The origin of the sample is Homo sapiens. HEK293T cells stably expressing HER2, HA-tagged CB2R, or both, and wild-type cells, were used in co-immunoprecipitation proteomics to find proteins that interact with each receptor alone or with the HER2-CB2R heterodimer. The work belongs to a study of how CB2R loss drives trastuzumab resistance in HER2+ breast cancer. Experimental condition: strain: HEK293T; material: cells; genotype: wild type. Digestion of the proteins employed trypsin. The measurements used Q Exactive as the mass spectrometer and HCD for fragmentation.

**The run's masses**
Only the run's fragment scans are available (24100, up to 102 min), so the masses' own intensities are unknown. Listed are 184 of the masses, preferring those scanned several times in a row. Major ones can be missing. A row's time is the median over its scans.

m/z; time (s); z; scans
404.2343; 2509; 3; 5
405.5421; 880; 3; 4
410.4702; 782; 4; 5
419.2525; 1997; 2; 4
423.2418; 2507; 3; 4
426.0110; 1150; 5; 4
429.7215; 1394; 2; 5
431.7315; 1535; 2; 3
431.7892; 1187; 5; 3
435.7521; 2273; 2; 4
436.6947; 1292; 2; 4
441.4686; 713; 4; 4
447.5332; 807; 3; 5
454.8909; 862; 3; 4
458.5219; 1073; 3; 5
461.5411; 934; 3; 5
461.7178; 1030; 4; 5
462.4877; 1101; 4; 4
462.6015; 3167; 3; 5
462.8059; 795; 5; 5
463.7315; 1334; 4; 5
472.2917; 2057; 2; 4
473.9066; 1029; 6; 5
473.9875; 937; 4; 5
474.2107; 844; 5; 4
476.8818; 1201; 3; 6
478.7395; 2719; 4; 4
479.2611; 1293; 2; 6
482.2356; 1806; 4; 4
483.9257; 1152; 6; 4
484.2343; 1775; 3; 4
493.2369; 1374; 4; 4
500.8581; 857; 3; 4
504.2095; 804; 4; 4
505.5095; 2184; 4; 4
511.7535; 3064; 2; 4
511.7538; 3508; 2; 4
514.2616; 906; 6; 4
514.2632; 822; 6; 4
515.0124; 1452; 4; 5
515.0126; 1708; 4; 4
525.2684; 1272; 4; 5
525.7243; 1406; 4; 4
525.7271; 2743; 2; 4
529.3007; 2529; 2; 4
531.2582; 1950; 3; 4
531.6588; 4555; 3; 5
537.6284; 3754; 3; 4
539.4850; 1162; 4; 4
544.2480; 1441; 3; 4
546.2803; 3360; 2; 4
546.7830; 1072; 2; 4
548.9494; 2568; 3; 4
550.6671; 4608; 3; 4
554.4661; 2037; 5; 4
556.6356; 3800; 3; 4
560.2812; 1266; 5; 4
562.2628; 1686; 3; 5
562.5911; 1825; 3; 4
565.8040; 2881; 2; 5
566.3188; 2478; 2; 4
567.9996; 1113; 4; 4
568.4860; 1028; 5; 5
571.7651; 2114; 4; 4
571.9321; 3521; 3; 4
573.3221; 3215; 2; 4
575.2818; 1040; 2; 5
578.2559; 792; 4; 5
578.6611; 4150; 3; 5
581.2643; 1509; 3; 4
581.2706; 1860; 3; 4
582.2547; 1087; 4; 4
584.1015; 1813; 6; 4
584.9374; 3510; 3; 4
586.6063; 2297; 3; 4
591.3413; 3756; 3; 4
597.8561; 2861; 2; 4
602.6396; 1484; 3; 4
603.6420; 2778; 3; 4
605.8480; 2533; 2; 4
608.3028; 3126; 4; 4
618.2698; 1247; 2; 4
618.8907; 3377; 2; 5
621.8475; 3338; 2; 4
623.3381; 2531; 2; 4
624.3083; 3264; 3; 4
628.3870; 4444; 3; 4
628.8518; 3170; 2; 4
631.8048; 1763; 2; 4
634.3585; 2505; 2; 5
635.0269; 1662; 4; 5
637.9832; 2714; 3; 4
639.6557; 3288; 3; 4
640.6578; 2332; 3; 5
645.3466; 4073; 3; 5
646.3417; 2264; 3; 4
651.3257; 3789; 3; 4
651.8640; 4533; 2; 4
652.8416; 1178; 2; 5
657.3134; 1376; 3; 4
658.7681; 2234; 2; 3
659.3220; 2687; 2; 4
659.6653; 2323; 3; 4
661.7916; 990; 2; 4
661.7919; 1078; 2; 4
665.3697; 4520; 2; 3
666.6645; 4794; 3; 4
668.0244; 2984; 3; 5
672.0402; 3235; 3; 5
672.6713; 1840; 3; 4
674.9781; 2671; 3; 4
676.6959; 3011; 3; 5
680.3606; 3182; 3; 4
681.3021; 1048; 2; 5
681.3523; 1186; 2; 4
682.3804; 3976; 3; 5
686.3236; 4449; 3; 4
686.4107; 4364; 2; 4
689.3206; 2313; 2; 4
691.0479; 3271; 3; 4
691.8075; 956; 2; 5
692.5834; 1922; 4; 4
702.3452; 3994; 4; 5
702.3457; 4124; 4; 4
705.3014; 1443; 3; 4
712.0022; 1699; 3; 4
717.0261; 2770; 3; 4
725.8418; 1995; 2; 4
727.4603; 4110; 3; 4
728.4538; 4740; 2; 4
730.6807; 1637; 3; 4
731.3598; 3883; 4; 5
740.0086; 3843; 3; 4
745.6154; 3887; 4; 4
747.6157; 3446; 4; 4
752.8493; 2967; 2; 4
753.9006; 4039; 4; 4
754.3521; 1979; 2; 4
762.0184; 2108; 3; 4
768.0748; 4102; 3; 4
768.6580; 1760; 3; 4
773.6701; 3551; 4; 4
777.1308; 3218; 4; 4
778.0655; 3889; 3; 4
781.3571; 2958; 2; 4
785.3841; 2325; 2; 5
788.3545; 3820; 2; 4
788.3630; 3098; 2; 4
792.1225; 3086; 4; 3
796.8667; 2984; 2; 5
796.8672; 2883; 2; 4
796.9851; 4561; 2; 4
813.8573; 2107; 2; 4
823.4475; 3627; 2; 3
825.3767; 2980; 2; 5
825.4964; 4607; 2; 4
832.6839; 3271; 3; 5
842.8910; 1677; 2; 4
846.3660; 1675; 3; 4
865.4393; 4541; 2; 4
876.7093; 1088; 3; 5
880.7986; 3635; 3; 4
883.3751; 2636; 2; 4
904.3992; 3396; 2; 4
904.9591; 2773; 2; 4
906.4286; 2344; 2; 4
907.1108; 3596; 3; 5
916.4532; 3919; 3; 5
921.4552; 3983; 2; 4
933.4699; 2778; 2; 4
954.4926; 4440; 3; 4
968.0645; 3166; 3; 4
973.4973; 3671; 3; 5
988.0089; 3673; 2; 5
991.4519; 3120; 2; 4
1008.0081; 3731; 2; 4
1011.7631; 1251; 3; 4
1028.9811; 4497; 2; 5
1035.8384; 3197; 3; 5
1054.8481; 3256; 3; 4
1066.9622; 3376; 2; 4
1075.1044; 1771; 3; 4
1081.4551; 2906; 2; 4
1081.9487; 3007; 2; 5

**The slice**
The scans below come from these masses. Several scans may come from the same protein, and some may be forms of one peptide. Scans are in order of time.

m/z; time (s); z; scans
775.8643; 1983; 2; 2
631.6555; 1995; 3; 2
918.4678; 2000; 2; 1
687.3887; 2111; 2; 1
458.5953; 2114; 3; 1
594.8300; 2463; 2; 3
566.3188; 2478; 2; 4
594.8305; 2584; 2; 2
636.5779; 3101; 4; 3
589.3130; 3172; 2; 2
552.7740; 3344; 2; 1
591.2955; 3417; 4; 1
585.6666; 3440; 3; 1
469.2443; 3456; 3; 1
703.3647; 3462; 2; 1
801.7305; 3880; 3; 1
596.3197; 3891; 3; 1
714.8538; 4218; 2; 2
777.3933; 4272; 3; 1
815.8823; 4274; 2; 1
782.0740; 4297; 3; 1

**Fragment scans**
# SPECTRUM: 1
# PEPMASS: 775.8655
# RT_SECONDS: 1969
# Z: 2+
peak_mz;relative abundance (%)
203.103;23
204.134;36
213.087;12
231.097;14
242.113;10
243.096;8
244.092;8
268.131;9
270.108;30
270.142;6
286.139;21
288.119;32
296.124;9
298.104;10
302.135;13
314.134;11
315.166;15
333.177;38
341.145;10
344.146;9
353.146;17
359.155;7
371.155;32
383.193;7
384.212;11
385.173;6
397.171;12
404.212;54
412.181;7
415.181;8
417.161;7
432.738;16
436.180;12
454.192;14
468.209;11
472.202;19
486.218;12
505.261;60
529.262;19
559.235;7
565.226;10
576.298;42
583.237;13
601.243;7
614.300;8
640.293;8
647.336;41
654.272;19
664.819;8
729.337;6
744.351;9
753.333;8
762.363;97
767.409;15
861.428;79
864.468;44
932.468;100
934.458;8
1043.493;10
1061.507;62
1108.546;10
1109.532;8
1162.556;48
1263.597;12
Labelled peaks: 203.103 -> int TT, 204.134 -> y1, 213.087 -> int ET-H2O, 231.097 -> int ET, 270.108 -> b3-H2O, 286.139 -> int AVD, 288.119 -> b3, 302.135 -> int TEA, 315.166 -> y2-H2O, 333.177 -> y2, 359.155 -> int DAAT, 371.155 -> b4-H2O, 404.212 -> y3, 415.181 -> int EAVD, 472.202 -> b5-H2O, 505.261 -> y4, 576.298 -> y5, 601.243 -> b6-H2O, 647.336 -> y6, 744.351 -> y7-H2O, 762.363 -> y7, 861.428 -> y8, 932.468 -> y9, 1043.493 -> y10-H2O, 1061.507 -> y10, 1162.556 -> y11, 1263.597 -> y12
Possible identities:
- GETTTEAVDAATAEK(+57.02) (tentative, 60%)
- GETTTEAVDAATAE(+57.02)K (speculative, 15%)
Protein: Immunoglobulin G-binding protein G (spg, P06654, Streptococcus sp.), a common contaminant, if the peptide is right

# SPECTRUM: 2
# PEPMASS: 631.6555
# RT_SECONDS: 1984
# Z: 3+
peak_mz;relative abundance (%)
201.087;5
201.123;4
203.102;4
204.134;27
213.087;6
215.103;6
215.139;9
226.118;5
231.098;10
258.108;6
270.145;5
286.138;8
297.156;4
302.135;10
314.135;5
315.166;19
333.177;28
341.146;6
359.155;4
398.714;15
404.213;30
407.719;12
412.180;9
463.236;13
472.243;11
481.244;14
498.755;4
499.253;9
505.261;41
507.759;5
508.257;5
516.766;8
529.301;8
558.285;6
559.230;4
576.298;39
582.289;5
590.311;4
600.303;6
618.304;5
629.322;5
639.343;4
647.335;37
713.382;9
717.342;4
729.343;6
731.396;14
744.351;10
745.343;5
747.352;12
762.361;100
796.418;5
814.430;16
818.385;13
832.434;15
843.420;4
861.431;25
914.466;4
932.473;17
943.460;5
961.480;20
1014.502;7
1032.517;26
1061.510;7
Labelled peaks: 201.087 -> int EA, 203.102 -> int TT, 213.087 -> int ET-H2O, 215.103 -> int VD, 215.139 -> b2, 231.098 -> int ET, 258.108 -> int AE(+57.02), 286.138 -> int AVD, 302.135 -> int TEA, 315.166 -> y2-H2O, 333.177 -> y2, 341.146 -> int TAE(+57.02)-H2O, 359.155 -> int TAE(+57.02), 404.213 -> y3, 407.719 -> b8-H2O(2+), 472.243 -> b9-H2O(2+), 481.244 -> b9(2+), 505.261 -> y4, 507.759 -> b10-H2O(2+), 508.257 -> b10-H2O(2+) isotope, 516.766 -> b10(2+), 529.301 -> b5, 558.285 -> y5-H2O, 576.298 -> y5, 629.322 -> y6-H2O, 647.335 -> y6, 713.382 -> b7-H2O, 731.396 -> b7, 744.351 -> y7-H2O, 745.343 -> y7-NH3, 747.352 -> y14(2+), 762.361 -> y7, 814.430 -> b8-H2O, 832.434 -> b8, 843.420 -> y8-H2O, 861.431 -> y8, 914.466 -> y9-H2O, 932.473 -> y9, 961.480 -> b9, 1014.502 -> b10-H2O, 1032.517 -> b10, 1061.510 -> y10
Possible identities:
- TLKGETTTEAVDAATAE(+57.02)K (tentative, 45%)
- TLKGETTTEAVDAATAEK(+57.02) (speculative, 30%)
Protein: Immunoglobulin G-binding protein G (spg, P06654, Streptococcus sp.), a common contaminant, if the peptide is right

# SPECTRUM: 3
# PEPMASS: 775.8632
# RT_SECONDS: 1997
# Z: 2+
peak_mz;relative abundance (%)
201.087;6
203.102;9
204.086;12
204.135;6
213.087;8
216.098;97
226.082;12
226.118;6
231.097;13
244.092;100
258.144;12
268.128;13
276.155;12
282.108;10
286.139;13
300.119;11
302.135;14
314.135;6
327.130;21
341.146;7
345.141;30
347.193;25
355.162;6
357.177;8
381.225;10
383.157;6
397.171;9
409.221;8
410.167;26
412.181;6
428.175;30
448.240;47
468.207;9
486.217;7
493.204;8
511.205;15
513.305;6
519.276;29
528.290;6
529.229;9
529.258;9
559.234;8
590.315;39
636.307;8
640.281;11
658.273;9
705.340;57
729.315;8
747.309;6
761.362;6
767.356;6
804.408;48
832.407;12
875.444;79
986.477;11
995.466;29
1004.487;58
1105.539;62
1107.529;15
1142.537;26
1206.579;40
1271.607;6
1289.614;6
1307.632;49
Labelled peaks: 201.087 -> int EA, 203.102 -> int TT, 213.087 -> int TE-H2O, 216.098 -> a2, 226.082 -> b2-H2O, 231.097 -> int TE, 244.092 -> b2, 258.144 -> y2-H2O, 276.155 -> y2, 286.139 -> int AVD, 302.135 -> int TEA, 327.130 -> b3-H2O, 345.141 -> b3, 347.193 -> y3, 357.177 -> int AVDA, 428.175 -> b4-H2O, 448.240 -> y4, 519.276 -> y5, 529.229 -> b5-H2O, 590.315 -> y6, 658.273 -> b6-H2O, 705.340 -> y7, 747.309 -> b7, 767.356 -> p-NH3(2+), 804.408 -> y8, 875.444 -> y9, 986.477 -> y10-H2O, 1004.487 -> y10, 1105.539 -> y11, 1206.579 -> y12, 1289.614 -> y13-H2O, 1307.632 -> y13
Possible identities:
- GE(+57.02)TTTEAVDAATAEK (tentative, 40%)
- (+57.02)-GETTTEAVDAATAEK (speculative, 30%)
Protein: Immunoglobulin G-binding protein G (spg, P06654, Streptococcus sp.), a common contaminant, if the peptide is right

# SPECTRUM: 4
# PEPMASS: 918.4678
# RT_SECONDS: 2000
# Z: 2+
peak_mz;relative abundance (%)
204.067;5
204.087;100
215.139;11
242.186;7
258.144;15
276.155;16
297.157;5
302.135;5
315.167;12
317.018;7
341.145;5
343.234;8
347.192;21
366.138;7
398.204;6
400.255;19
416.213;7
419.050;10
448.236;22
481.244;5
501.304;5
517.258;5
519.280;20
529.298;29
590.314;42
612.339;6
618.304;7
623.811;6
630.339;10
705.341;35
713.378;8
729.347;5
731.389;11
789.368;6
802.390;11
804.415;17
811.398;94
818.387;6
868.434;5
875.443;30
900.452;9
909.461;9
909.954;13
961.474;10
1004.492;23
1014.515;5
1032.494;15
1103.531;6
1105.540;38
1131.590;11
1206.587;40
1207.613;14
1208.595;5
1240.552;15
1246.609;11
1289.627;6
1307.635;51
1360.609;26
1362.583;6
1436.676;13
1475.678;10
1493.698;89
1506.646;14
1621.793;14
Labelled peaks: 215.139 -> b2, 242.186 -> int LK, 258.144 -> y2-H2O, 276.155 -> y2, 297.157 -> int KGE-H2O, 302.135 -> int TEA, 315.167 -> int KGE, 343.234 -> b3, 347.192 -> y3, 400.255 -> b4, 416.213 -> int KGET, 448.236 -> y4, 481.244 -> b9(2+), 501.304 -> a5, 519.280 -> y5, 529.298 -> b5, 590.314 -> y6, 612.339 -> b6-H2O, 623.811 -> b12(2+), 630.339 -> b6, 705.341 -> y7, 713.378 -> b7-H2O, 731.389 -> b7, 802.390 -> y16-H2O(2+), 804.415 -> y8, 811.398 -> y16(2+), 875.443 -> y9, 909.461 -> p-H2O(2+), 909.954 -> p-NH3(2+), 961.474 -> b9, 1004.492 -> y10, 1014.515 -> b10-H2O, 1105.540 -> y11, 1131.590 -> b11, 1206.587 -> y12, 1246.609 -> b12, 1289.627 -> y13-H2O, 1307.635 -> y13, 1436.676 -> y14, 1475.678 -> y15-H2O, 1493.698 -> y15, 1621.793 -> y16
Possible identities:
- TLKGETTTEAVDAATAEK (firm, 99%)
Protein: Immunoglobulin G-binding protein G (spg, P06654, Streptococcus sp.), a common contaminant

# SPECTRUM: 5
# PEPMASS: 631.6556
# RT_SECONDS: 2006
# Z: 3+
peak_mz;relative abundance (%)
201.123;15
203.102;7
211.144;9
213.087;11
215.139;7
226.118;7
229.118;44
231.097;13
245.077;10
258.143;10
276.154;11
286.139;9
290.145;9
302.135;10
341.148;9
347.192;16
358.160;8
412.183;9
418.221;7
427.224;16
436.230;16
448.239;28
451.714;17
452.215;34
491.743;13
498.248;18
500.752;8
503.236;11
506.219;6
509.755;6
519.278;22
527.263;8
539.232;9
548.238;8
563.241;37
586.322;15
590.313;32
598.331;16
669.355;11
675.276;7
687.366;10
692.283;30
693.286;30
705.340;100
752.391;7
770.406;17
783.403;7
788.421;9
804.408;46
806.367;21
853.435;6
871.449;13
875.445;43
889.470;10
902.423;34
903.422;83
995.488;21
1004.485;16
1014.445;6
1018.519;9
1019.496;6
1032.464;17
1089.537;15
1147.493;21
Labelled peaks: 203.102 -> int TT, 213.087 -> int ET-H2O, 215.139 -> b2, 231.097 -> int ET, 258.143 -> y2-H2O, 276.154 -> y2, 286.139 -> int AVD, 302.135 -> int TEA, 347.192 -> y3, 436.230 -> b8-H2O(2+), 448.239 -> y4, 500.752 -> b9-H2O(2+), 509.755 -> b9(2+), 519.278 -> y5, 586.322 -> b5, 590.313 -> y6, 669.355 -> b6-H2O, 687.366 -> b6, 705.340 -> y7, 770.406 -> b7-H2O, 804.408 -> y8, 871.449 -> b8-H2O, 875.445 -> y9, 1004.485 -> y10, 1089.537 -> b10
Possible identities:
- TLK(+57.02)GETTTEAVDAATAEK (speculative, 35%)
- TLKGE(+57.02)TTTEAVDAATAEK (speculative, 30%)
- (+57.02)-TLKGETTTEAVDAATAEK (speculative, 5%)
Protein: Immunoglobulin G-binding protein G (spg, P06654, Streptococcus sp.), a common contaminant, if the peptide is right

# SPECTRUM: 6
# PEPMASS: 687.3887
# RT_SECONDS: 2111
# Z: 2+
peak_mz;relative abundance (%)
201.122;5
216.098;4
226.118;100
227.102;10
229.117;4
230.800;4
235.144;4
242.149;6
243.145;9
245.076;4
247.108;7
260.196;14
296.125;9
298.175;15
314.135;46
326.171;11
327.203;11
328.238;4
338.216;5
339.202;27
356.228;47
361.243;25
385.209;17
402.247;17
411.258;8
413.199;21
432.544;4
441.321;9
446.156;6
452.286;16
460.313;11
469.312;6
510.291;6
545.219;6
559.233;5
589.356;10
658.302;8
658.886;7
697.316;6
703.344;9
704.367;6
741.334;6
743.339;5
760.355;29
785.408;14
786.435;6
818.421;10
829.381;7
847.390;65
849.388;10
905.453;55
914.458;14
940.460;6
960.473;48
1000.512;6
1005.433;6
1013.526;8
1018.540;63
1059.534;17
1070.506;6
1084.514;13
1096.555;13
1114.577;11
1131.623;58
Labelled peaks: 201.122 -> int LS, 226.118 -> b2-NH3, 229.117 -> int EV, 243.145 -> b2, 245.076 -> int DE, 260.196 -> y2, 328.238 -> a3, 338.216 -> b3-H2O, 339.202 -> b3-NH3, 356.228 -> b3, 361.243 -> y3, 441.321 -> a4, 452.286 -> b4-NH3, 460.313 -> y4, 469.312 -> b4, 589.356 -> y5, 785.408 -> b7, 818.421 -> y7, 905.453 -> y8, 914.458 -> b8, 1013.526 -> b9, 1018.540 -> y9, 1096.555 -> b10-H2O, 1114.577 -> b10, 1131.623 -> y10
Possible identities:
- (+57.02)-GKLLSNDEVTIK (tentative, 60%)
- GK(+57.02)LLSNDEVTIK (speculative, 15%)
Protein: Protein TFG (TFG, Q92734), if the peptide is right

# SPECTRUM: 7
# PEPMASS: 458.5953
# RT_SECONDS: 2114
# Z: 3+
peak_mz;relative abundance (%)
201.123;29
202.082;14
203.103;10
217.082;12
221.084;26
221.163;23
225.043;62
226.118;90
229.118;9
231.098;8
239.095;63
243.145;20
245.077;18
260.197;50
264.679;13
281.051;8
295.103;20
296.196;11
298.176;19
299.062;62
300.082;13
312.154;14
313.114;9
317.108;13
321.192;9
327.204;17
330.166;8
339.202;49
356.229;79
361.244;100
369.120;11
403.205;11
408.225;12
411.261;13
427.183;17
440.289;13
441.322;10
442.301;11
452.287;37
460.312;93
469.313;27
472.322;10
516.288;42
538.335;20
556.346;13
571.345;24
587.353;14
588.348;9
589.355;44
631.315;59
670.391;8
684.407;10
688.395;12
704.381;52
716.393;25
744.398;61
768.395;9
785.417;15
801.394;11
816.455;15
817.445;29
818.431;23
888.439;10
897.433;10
Labelled peaks: 201.123 -> int LS, 202.082 -> int SN, 217.082 -> int DE-CO, 226.118 -> b2-NH3, 229.118 -> int EV, 243.145 -> b2, 245.077 -> int DE, 260.197 -> y2, 312.154 -> int EVT-H2O, 317.108 -> int SND, 330.166 -> int EVT, 339.202 -> b3-NH3, 356.229 -> b3, 361.244 -> y3, 441.322 -> a4, 442.301 -> y4-H2O, 452.287 -> b4-NH3, 460.312 -> y4, 469.313 -> b4, 538.335 -> b5-H2O, 556.346 -> b5, 571.345 -> y5-H2O, 589.355 -> y5, 670.391 -> b6, 704.381 -> y6, 768.395 -> b7-NH3, 785.417 -> b7, 801.394 -> y7-NH3, 818.431 -> y7, 888.439 -> y8-NH3, 897.433 -> b8-NH3
Possible identities:
- (+57.02)-GKLLSNDEVTIK (fair, 65%)
- GK(+57.02)LLSNDEVTIK (speculative, 10%)
Protein: Protein TFG (TFG, Q92734), if the peptide is right

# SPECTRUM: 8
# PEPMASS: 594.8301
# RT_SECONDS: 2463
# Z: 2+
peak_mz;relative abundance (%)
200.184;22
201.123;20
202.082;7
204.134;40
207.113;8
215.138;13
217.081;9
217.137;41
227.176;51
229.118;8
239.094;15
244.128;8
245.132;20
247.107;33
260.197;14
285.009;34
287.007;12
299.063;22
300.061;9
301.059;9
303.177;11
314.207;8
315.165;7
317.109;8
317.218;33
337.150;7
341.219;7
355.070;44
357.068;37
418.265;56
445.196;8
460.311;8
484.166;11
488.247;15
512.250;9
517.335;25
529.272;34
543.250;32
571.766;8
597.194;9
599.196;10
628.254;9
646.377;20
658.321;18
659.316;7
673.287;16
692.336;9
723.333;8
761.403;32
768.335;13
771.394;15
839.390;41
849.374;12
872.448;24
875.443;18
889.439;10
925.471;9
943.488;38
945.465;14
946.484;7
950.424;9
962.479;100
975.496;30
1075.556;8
Labelled peaks: no ion series assigned
Possible identities: none found

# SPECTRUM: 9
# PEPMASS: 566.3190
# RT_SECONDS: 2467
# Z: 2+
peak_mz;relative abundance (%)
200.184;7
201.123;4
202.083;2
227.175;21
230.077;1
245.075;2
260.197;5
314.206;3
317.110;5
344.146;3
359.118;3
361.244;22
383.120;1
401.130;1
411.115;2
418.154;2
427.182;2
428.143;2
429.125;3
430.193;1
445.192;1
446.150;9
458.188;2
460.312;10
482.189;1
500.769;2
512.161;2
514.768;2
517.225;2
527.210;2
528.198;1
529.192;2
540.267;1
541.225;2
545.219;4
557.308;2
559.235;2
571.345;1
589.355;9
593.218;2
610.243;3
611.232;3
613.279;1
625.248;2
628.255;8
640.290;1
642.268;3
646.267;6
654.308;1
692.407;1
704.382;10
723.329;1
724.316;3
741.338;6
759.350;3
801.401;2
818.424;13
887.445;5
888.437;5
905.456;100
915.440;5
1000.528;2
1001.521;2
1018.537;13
Labelled peaks: 201.123 -> int LS, 202.083 -> int SN, 227.175 -> b2, 230.077 -> int ND, 245.075 -> int DE, 260.197 -> y2, 314.206 -> b3, 317.110 -> int SND, 344.146 -> int DEV, 359.118 -> int NDE, 361.244 -> y3, 430.193 -> int LSND, 445.192 -> int DEVT, 446.150 -> int SNDE, 458.188 -> int NDEV, 460.312 -> y4, 500.769 -> y9-H2O(2+), 557.308 -> p-H2O(2+), 571.345 -> y5-H2O, 589.355 -> y5, 654.308 -> b6-H2O, 704.382 -> y6, 801.401 -> y7-NH3, 818.424 -> y7, 887.445 -> y8-H2O, 888.437 -> y8-NH3, 905.456 -> y8, 1000.528 -> y9-H2O, 1001.521 -> y9-NH3, 1018.537 -> y9
Possible identities:
- LLSNDEVTIK (firm, 99%)
Protein: Protein TFG (TFG, Q92734)

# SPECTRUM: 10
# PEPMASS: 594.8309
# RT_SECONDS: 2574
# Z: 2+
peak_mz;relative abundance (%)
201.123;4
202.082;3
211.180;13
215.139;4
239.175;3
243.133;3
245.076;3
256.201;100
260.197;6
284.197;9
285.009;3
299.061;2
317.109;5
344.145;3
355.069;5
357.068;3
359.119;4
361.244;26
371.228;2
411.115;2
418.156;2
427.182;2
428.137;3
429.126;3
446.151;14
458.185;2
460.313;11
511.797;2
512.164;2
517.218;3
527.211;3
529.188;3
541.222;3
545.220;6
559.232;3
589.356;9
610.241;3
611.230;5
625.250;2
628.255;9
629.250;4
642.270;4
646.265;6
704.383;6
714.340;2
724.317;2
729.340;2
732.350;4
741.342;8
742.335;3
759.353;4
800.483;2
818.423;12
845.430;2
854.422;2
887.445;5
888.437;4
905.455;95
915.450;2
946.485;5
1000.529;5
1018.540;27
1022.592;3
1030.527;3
Compared with scan 9, the neutral mass is about 57.02 Da heavier. The peaks in common include scan 9's y2, y3, y4, y5, y6, y7, y8 and y9. Moved by the same mass: scan 9's b2 to 284.197, b3 to 371.228.
Labelled peaks: 201.123 -> int LS, 202.082 -> int SN, 215.139 -> int TI, 245.076 -> int DE, 256.201 -> a2, 260.197 -> y2, 284.197 -> b2, 317.109 -> int SND, 344.145 -> int DEV, 359.119 -> int NDE, 361.244 -> y3, 371.228 -> b3, 446.151 -> int SNDE, 458.185 -> int NDEV, 460.313 -> y4, 589.356 -> y5, 704.383 -> y6, 729.340 -> b6, 818.423 -> y7, 887.445 -> y8-H2O, 888.437 -> y8-NH3, 905.455 -> y8, 1000.529 -> y9-H2O, 1018.540 -> y9
Possible identities:
- (+57.02)-LLSNDEVTIK (good, 85%)
Protein: Protein TFG (TFG, Q92734)

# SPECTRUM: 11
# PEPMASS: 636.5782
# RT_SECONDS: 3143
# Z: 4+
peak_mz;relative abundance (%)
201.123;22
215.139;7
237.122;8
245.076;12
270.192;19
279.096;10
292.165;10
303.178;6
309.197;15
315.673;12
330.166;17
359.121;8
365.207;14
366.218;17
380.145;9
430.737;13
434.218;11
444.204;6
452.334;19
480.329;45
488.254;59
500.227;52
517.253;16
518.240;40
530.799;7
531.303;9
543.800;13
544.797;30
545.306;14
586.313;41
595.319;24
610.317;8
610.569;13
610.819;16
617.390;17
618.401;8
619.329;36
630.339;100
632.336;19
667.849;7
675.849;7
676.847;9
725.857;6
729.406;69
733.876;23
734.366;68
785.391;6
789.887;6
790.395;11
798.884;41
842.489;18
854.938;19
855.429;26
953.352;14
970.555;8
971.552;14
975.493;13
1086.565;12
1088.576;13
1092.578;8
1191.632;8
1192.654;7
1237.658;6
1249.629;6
Labelled peaks: 215.139 -> int IT, 245.076 -> int ED, 270.192 -> b2, 279.096 -> int YD, 303.178 -> y2, 309.197 -> b5(2+), 330.166 -> int DIT, 359.121 -> int NED, 366.218 -> b6(2+), 380.145 -> int TYD, 430.737 -> b7(2+), 434.218 -> y3, 452.334 -> a4, 480.329 -> b4, 488.254 -> b8(2+), 544.797 -> b9(2+), 586.313 -> b10-H2O(2+), 595.319 -> b10(2+), 617.390 -> b5, 667.849 -> b11-H2O(2+), 676.847 -> b11(2+), 725.857 -> b12-NH3(2+), 734.366 -> b12(2+), 789.887 -> b13-H2O(2+), 790.395 -> b19(3+), 798.884 -> b13(2+), 855.429 -> b14(2+), 975.493 -> b8, 1088.576 -> b9
Possible identities:
- RIPIHNEDITYDELVLM(+57.02)MQR (fair, 70%)
Protein: Protein TFG (TFG, Q92734), if the peptide is right

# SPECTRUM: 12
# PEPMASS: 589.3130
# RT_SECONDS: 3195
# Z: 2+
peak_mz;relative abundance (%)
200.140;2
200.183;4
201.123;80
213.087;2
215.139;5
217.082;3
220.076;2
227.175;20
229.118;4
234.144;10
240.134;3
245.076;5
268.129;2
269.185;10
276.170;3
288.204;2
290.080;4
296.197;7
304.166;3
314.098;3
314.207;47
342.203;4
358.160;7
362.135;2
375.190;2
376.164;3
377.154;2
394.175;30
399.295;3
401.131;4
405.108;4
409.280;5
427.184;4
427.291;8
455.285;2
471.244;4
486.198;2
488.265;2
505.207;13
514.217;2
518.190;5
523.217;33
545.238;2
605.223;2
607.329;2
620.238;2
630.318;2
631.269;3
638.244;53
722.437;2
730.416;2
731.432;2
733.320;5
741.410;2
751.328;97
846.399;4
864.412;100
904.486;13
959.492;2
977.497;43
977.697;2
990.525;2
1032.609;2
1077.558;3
Labelled peaks: 201.123 -> b2, 217.082 -> int DE-CO, 227.175 -> int LI, 229.118 -> int LD, 234.144 -> y2, 245.076 -> int DE, 290.080 -> int EC(+57.02), 296.197 -> b3-H2O, 314.207 -> b3, 342.203 -> int LLD, 358.160 -> int LDE, 376.164 -> y6(2+), 394.175 -> y3, 399.295 -> a4, 405.108 -> int DEC(+57.02), 409.280 -> b4-H2O, 427.291 -> b4, 455.285 -> int ILLD, 471.244 -> int LLDE, 505.207 -> y4-H2O, 518.190 -> int LDEC(+57.02), 523.217 -> y4, 620.238 -> y5-H2O, 638.244 -> y5, 733.320 -> y6-H2O, 751.328 -> y6, 846.399 -> y7-H2O, 864.412 -> y7, 959.492 -> y8-H2O, 977.497 -> y8
Possible identities:
- SLILLDEC(+57.02)SK (firm, 99%)
Protein: FAST kinase domain-containing protein 2, mitochondrial (FASTKD2, Q9NYY8)

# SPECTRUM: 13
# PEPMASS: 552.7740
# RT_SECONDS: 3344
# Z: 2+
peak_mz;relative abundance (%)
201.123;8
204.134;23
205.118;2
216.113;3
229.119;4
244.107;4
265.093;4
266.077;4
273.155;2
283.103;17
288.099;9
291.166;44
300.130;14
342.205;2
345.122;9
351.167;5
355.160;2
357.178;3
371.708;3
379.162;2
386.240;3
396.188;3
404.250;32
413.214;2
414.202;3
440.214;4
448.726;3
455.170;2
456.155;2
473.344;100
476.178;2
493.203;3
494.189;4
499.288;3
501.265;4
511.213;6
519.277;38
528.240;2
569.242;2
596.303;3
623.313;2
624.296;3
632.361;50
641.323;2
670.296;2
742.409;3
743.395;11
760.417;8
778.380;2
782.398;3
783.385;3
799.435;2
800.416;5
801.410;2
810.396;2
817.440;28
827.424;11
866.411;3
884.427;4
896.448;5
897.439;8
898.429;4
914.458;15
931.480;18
Labelled peaks: 201.123 -> int LS, 204.134 -> y2, 229.119 -> int LD, 273.155 -> y3-H2O, 288.099 -> b2, 291.166 -> y3, 300.130 -> int NGQ, 345.122 -> b3, 357.178 -> int QLD, 371.708 -> y7-H2O(2+), 386.240 -> y4-H2O, 404.250 -> y4, 413.214 -> int NGQL, 455.170 -> b4-H2O, 456.155 -> b4-NH3, 501.265 -> y5-H2O, 519.277 -> y5, 569.242 -> b5-NH3, 632.361 -> y6, 742.409 -> y7-H2O, 743.395 -> y7-NH3, 760.417 -> y7, 799.435 -> y8-H2O, 800.416 -> y8-NH3, 817.440 -> y8, 914.458 -> y9-NH3, 931.480 -> y9
Possible identities:
- (+42.01)-MNGQLDLSGK (firm, 99%)
Protein: Protein TFG (TFG, Q92734)

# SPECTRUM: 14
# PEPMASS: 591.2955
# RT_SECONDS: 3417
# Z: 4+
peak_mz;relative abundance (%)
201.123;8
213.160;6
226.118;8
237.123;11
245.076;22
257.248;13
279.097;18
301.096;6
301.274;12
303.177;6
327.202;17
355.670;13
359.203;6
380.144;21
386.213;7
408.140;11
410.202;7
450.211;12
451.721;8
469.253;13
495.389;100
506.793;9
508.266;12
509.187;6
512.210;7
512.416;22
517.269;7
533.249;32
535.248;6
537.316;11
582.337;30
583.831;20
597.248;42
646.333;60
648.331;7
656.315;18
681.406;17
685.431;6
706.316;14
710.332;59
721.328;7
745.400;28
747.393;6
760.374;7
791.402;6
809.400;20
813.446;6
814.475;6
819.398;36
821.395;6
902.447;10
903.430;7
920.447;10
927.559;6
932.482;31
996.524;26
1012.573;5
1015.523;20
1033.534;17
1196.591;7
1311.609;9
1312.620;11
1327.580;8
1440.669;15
Labelled peaks: 303.177 -> y2, 355.670 -> y5(2+), 380.144 -> int TYD, 386.213 -> y3-CH4SO, 408.140 -> int YDE, 410.202 -> b7(2+), 450.211 -> y3, 508.266 -> b9-H2O(2+), 509.187 -> int TYDE, 517.269 -> b9(2+), 533.249 -> y4-CH4SO, 597.248 -> y4, 646.333 -> y5-CH4SO, 656.315 -> b11(2+), 706.316 -> int PIHNED, 710.332 -> y5, 745.400 -> y6-CH4SO, 791.402 -> a7, 809.400 -> y6, 819.398 -> b7, 932.482 -> b8, 1015.523 -> b9-H2O, 1033.534 -> b9, 1196.591 -> b10, 1311.609 -> b11, 1312.620 -> b11 isotope, 1440.669 -> b12
Possible identities:
- IPIHNEDITYDELVLM(+15.99)M(+15.99)QR (firm, 99%)
Protein: Protein TFG (TFG, Q92734)

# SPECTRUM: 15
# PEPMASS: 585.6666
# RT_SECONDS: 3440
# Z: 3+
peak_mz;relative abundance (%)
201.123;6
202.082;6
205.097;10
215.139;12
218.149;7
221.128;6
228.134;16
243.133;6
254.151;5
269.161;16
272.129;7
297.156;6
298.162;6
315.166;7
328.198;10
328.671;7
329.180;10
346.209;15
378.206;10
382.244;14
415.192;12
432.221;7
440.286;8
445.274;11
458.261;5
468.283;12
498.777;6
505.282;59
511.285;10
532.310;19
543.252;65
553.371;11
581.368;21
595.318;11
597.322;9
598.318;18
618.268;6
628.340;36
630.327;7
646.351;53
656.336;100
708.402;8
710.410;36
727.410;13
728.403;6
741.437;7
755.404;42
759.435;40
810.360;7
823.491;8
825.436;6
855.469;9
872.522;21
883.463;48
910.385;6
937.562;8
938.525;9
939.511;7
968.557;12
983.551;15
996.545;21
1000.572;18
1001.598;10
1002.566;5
Labelled peaks: 201.123 -> y2-NH3, 202.082 -> int NS, 218.149 -> y2, 228.134 -> int VQ, 272.129 -> b4(2+), 315.166 -> y6-NH3(2+), 328.198 -> y3-H2O, 328.671 -> b5(2+), 329.180 -> y3-NH3, 346.209 -> y3, 378.206 -> b6(2+), 415.192 -> b3, 445.274 -> y4, 498.777 -> b8(2+), 532.310 -> y5, 543.252 -> b4, 628.340 -> y6-H2O, 646.351 -> y6, 656.336 -> b5, 727.410 -> a6, 755.404 -> b6, 759.435 -> y7, 855.469 -> a7, 872.522 -> y8, 883.463 -> b7, 968.557 -> a8, 983.551 -> y9-NH3, 996.545 -> b8, 1000.572 -> y9
Possible identities:
- REEQIVQLLNSVQAK (firm, 99%)
Protein: ATP-dependent DNA/RNA helicase DHX36 (DHX36, Q9H2U1)

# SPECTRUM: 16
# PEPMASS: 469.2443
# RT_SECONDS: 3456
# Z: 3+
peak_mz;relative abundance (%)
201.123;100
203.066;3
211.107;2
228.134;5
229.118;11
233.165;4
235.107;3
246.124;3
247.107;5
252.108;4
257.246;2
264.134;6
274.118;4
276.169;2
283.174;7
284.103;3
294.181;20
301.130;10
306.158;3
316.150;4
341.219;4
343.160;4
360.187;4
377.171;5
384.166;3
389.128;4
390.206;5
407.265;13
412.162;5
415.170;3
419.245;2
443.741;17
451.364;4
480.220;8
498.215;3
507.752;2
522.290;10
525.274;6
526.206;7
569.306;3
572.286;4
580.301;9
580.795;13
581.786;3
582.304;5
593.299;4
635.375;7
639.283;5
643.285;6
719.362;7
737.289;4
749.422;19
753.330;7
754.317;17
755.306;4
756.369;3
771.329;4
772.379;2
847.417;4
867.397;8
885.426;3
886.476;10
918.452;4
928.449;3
Labelled peaks: 201.123 -> a2, 211.107 -> b2-H2O, 228.134 -> int NL, 229.118 -> b2, 252.108 -> int HN, 276.169 -> y2-H2O, 294.181 -> y2, 301.130 -> int YH, 343.160 -> int NLD, 377.171 -> b6-H2O(2+), 407.265 -> y3, 415.170 -> int YHN, 443.741 -> y7(2+), 480.220 -> int HNLD, 522.290 -> y4, 525.274 -> y8(2+), 580.301 -> y9-H2O(2+), 580.795 -> y9-NH3(2+), 635.375 -> y5, 639.283 -> b5-H2O, 749.422 -> y6, 753.330 -> b6-H2O, 754.317 -> b6-NH3, 867.397 -> b7-NH3, 886.476 -> y7
Possible identities:
- DLQYHNLDLFK (firm, 99%)
Protein: FAST kinase domain-containing protein 2, mitochondrial (FASTKD2, Q9NYY8)

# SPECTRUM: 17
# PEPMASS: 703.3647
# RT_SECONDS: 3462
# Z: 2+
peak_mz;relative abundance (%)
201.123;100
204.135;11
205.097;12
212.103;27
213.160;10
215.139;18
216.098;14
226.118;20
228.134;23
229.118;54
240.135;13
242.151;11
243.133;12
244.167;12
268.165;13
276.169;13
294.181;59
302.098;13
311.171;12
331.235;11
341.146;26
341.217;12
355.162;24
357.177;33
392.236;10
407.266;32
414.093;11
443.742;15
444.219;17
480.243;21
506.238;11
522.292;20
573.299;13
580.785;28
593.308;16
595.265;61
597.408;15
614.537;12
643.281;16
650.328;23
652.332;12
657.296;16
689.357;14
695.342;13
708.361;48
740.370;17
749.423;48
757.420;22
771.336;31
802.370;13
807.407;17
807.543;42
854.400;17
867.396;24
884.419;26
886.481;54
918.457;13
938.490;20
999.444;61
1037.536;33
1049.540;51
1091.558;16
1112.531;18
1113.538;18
The same neutral mass as scan 16, at another charge and at about the same time. Shared peaks include that scan's b2, y2, y3, y4, y6, y7 and y7(2+).
Labelled peaks: 201.123 -> a2, 228.134 -> int NL, 229.118 -> b2, 242.151 -> int LQ, 276.169 -> y2-H2O, 294.181 -> y2, 357.177 -> b3, 407.266 -> y3, 443.742 -> y7(2+), 522.292 -> y4, 580.785 -> y9-NH3(2+), 657.296 -> b5, 749.423 -> y6, 771.336 -> b6, 867.396 -> b7-NH3, 884.419 -> b7, 886.481 -> y7, 999.444 -> b8, 1049.540 -> y8, 1112.531 -> b9, 1113.538 -> b9 isotope
Possible identities:
- DLQYHNLDLFK (firm, 99%)
Protein: FAST kinase domain-containing protein 2, mitochondrial (FASTKD2, Q9NYY8)

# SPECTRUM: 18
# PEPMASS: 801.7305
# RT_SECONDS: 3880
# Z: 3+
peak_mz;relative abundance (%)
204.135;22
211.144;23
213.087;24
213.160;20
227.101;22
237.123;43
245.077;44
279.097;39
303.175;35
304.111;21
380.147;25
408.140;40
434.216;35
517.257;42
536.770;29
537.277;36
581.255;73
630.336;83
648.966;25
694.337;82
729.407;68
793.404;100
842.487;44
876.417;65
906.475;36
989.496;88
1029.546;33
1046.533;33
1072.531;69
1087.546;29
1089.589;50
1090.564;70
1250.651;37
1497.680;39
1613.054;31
Labelled peaks: 211.144 -> b2, 213.160 -> int LV, 245.077 -> int ED, 279.097 -> int YD, 303.175 -> y2, 380.147 -> int TYD, 408.140 -> int YDE, 434.216 -> y3, 517.257 -> y4-CH4SO, 536.770 -> b9-H2O(2+), 581.255 -> y4, 630.336 -> y5-CH4SO, 694.337 -> y5, 729.407 -> y6-CH4SO, 793.404 -> y6, 842.487 -> y7-CH4SO, 876.417 -> b7, 906.475 -> y7, 989.496 -> b8, 1072.531 -> b9-H2O, 1090.564 -> b9, 1497.680 -> b12
Possible identities:
- IPIH(+57.02)NEDITYDELVLM(+15.99)MQR (speculative, 30%)
- IPIHNE(+57.02)DITYDELVLM(+15.99)MQR (speculative, 20%)
- IPIHNED(+57.02)ITYDELVLM(+15.99)MQR (speculative, 15%)
Protein: Protein TFG (TFG, Q92734), if the peptide is right

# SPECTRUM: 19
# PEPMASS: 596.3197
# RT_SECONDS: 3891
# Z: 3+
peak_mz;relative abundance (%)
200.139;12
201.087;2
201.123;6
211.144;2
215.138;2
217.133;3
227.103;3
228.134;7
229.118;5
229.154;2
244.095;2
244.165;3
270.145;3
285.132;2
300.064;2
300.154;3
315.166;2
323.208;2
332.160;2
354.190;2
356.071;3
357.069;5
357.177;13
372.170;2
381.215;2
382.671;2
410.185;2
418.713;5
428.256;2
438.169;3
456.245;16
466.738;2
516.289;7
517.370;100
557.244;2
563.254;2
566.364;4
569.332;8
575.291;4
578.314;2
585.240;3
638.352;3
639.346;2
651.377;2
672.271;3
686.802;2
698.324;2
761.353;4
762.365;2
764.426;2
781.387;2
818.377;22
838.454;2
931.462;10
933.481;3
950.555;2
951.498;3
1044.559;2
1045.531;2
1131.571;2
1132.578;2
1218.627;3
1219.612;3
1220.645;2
Labelled peaks: 200.139 -> a2, 228.134 -> b2, 244.095 -> int GGE, 300.154 -> int AEV, 357.177 -> b3, 372.170 -> y7-H2O(2+), 381.215 -> y3, 456.245 -> b4, 569.332 -> b5, 575.291 -> y5, 638.352 -> b6-H2O, 761.353 -> y7, 818.377 -> y8, 838.454 -> b8-H2O, 931.462 -> y9, 1044.559 -> y10, 1131.571 -> y11, 1132.578 -> y11 isotope, 1218.627 -> y12
Possible identities:
- (+57.02)-VAEVLSSLLGGEGHFSK (fair, 75%)
Protein: FAST kinase domain-containing protein 2, mitochondrial (FASTKD2, Q9NYY8), if the peptide is right

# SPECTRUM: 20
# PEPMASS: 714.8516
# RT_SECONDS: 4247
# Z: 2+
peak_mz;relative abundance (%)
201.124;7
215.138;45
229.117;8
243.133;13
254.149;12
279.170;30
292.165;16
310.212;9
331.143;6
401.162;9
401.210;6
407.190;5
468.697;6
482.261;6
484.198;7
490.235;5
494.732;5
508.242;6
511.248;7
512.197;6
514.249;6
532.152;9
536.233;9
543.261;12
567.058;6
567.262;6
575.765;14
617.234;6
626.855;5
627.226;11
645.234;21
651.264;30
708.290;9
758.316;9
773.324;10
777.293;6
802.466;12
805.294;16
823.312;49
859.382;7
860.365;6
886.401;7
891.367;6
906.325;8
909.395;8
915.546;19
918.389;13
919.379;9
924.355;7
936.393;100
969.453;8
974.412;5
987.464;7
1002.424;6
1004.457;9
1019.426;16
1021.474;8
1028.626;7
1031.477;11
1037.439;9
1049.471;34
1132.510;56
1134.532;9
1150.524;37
Labelled peaks: 201.124 -> int DL-CO, 215.138 -> int IT, 229.117 -> int DL, 279.170 -> y2, 292.165 -> b2, 407.190 -> b3, 468.697 -> b8(2+), 508.242 -> a4, 536.233 -> b4, 575.765 -> b10(2+), 651.264 -> b5, 708.290 -> b6, 805.294 -> b7-H2O, 823.312 -> b7, 918.389 -> b8-H2O, 919.379 -> b8-NH3, 936.393 -> b8, 1031.477 -> b9-H2O, 1049.471 -> b9, 1132.510 -> b10-H2O, 1150.524 -> b10
Possible identities:
- YKDEDGDLITIF (firm, 99%)
Protein: Protein TFG (TFG, Q92734)

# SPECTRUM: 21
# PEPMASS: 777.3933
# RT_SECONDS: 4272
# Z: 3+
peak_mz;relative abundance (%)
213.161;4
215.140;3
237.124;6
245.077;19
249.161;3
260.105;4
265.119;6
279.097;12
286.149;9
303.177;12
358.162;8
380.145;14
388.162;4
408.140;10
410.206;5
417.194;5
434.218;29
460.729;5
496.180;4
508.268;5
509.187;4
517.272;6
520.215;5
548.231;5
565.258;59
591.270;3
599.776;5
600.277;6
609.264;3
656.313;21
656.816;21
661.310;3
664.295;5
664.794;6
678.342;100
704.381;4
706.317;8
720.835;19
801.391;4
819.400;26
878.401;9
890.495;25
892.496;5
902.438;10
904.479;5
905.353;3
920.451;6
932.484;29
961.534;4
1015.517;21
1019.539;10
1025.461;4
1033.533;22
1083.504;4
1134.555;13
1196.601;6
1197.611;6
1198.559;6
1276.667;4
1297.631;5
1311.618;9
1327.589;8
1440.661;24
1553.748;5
Compared with scan 14, the neutral mass is about 31.99 Da lighter. Shared peaks include that scan's b8, b9, b9(2+), b10, b11, b11(2+), b12 and y2. Shifted by that mass: that scan's y4 to 565.258, y5 to 678.342.
Labelled peaks: 213.161 -> int LV, 215.140 -> int IT, 237.124 -> int TY-CO, 245.077 -> int ED, 260.105 -> int MQ, 265.119 -> int TY, 279.097 -> int YD, 286.149 -> y2-NH3, 303.177 -> y2, 358.162 -> int EDI, 380.145 -> int TYD, 408.140 -> int YDE, 410.206 -> b7(2+), 417.194 -> y3-NH3, 434.218 -> y3, 496.180 -> int HNED, 508.268 -> b9-H2O(2+), 509.187 -> int TYDE, 517.272 -> b9(2+), 548.231 -> y4-NH3, 565.258 -> y4, 656.313 -> b11(2+), 656.816 -> b11(2+) isotope, 661.310 -> y5-NH3, 678.342 -> y5, 706.317 -> int PIHNED, 720.835 -> b12(2+), 801.391 -> b7-H2O, 819.400 -> b7, 890.495 -> y7, 932.484 -> b8, 1015.517 -> b9-H2O, 1019.539 -> y8, 1033.533 -> b9, 1134.555 -> y9, 1196.601 -> b10, 1197.611 -> b10 isotope, 1297.631 -> y10, 1311.618 -> b11, 1440.661 -> b12, 1553.748 -> b13
Possible identities:
- IPIHNEDITYDELVLMMQR (firm, 99%)
Protein: Protein TFG (TFG, Q92734)

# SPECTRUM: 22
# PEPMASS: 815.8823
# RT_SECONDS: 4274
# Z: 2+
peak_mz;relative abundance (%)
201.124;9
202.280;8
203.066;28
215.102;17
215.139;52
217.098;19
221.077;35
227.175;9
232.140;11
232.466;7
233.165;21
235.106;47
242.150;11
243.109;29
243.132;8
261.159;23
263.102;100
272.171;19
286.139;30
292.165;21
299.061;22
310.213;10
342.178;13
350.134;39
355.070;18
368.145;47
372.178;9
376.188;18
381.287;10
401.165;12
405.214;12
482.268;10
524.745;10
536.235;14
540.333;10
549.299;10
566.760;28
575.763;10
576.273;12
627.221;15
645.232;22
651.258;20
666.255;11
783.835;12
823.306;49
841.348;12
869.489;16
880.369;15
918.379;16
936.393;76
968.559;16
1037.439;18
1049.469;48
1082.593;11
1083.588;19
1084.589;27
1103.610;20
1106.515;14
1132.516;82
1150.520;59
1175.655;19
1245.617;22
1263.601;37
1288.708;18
Against scan 20, the neutral mass is about 202.06 Da heavier. Recurring here: that scan's b2, b4, b5, b7, b8, b9, b10 and b10(2+).
Labelled peaks: 203.066 -> y2-H2O, 215.139 -> int IT, 221.077 -> y2, 227.175 -> int LI, 233.165 -> int IF-CO, 235.106 -> int FD-CO, 261.159 -> int IF, 263.102 -> int FD, 286.139 -> int GDL, 292.165 -> b2, 350.134 -> y3-H2O, 368.145 -> y3, 376.188 -> int IFD, 401.165 -> int DGDL, 536.235 -> b4, 566.760 -> b10-H2O(2+), 575.763 -> b10(2+), 651.258 -> b5, 823.306 -> b7, 918.379 -> b8-H2O, 936.393 -> b8, 1049.469 -> b9, 1132.516 -> b10-H2O, 1150.520 -> b10, 1263.601 -> b11
Possible identities:
- YKDEDGDLITIFDS (firm, 99%)
Protein: Protein TFG (TFG, Q92734)

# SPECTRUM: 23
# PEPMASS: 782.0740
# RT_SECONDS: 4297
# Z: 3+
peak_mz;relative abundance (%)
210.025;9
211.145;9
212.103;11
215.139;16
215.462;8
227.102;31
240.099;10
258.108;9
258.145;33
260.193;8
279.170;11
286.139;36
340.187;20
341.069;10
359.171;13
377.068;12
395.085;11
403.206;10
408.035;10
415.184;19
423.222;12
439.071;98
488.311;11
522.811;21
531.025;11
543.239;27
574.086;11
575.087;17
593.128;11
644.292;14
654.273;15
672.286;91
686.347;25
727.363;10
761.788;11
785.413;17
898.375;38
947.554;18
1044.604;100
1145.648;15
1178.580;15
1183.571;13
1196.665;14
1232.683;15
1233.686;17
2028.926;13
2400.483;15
Labelled peaks: 212.103 -> int PN, 215.139 -> int LT, 227.102 -> int EP, 240.099 -> int EQ-H2O, 258.108 -> int EQ, 258.145 -> a2, 260.193 -> y2, 286.139 -> b2, 340.187 -> int PEL, 359.171 -> int PNF, 415.184 -> b3, 488.311 -> y4, 522.811 -> y9(2+), 543.239 -> b4, 644.292 -> a5, 654.273 -> b5-H2O, 672.286 -> b5, 686.347 -> int PNFVVE, 898.375 -> b7, 947.554 -> y8, 1044.604 -> y9, 1145.648 -> y10, 1232.683 -> y11, 1233.686 -> y11 isotope
Possible identities:
- (+57.02)-VEEQEPELTSTPNFVVEVIK (fair, 75%)
Protein: Complement component 1 Q subcomponent-binding protein, mitochondrial (C1QBP, Q07021), if the peptide is right

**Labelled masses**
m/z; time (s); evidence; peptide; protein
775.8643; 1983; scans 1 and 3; GETTTEAVDAATAEK(+57.02) (uncertain); spg of Streptococcus sp., a contaminant, if the peptide is right
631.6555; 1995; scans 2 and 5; TLKGETTTEAVDAATAE(+57.02)K (only a guess); spg of Streptococcus sp., a contaminant, if the peptide is right
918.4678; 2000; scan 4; TLKGETTTEAVDAATAEK; spg of Streptococcus sp., a contaminant
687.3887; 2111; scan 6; (+57.02)-GKLLSNDEVTIK (uncertain); TFG, if the peptide is right
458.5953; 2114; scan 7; (+57.02)-GKLLSNDEVTIK (uncertain); TFG, if the peptide is right
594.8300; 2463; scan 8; unknown; -
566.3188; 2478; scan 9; LLSNDEVTIK; TFG
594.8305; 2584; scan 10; (+57.02)-LLSNDEVTIK; TFG
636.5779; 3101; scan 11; RIPIHNEDITYDELVLM(+57.02)MQR (uncertain); TFG, if the peptide is right
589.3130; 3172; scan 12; SLILLDEC(+57.02)SK; FASTKD2
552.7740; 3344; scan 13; (+42.01)-MNGQLDLSGK; TFG
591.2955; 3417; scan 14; IPIHNEDITYDELVLM(+15.99)M(+15.99)QR; TFG
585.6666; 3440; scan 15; REEQIVQLLNSVQAK; DHX36
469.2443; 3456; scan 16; DLQYHNLDLFK; FASTKD2
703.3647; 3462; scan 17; DLQYHNLDLFK; FASTKD2
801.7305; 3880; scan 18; IPIH(+57.02)NEDITYDELVLM(+15.99)MQR (only a guess); TFG, if the peptide is right
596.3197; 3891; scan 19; (+57.02)-VAEVLSSLLGGEGHFSK (uncertain); FASTKD2, if the peptide is right
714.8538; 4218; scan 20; YKDEDGDLITIF; TFG
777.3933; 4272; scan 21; IPIHNEDITYDELVLMMQR; TFG
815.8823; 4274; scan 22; YKDEDGDLITIFDS; TFG
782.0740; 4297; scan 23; (+57.02)-VEEQEPELTSTPNFVVEVIK (uncertain); C1QBP, if the peptide is right

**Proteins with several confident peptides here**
- Scans 9, 10, 13, 14, 20, 21 and 22: 5 peptides of Protein TFG (TFG, Q92734). These scans cover residues 1-10, 24-42 and 48-71 of its 400 residues. Scans 6, 7, 11 and 18 may belong here too.
- Scans 12, 16 and 17: 2 peptides of FAST kinase domain-containing protein 2, mitochondrial (FASTKD2, Q9NYY8). These scans cover residues 359-368 and 391-401 of its 710 residues. Scan 19 may belong here too.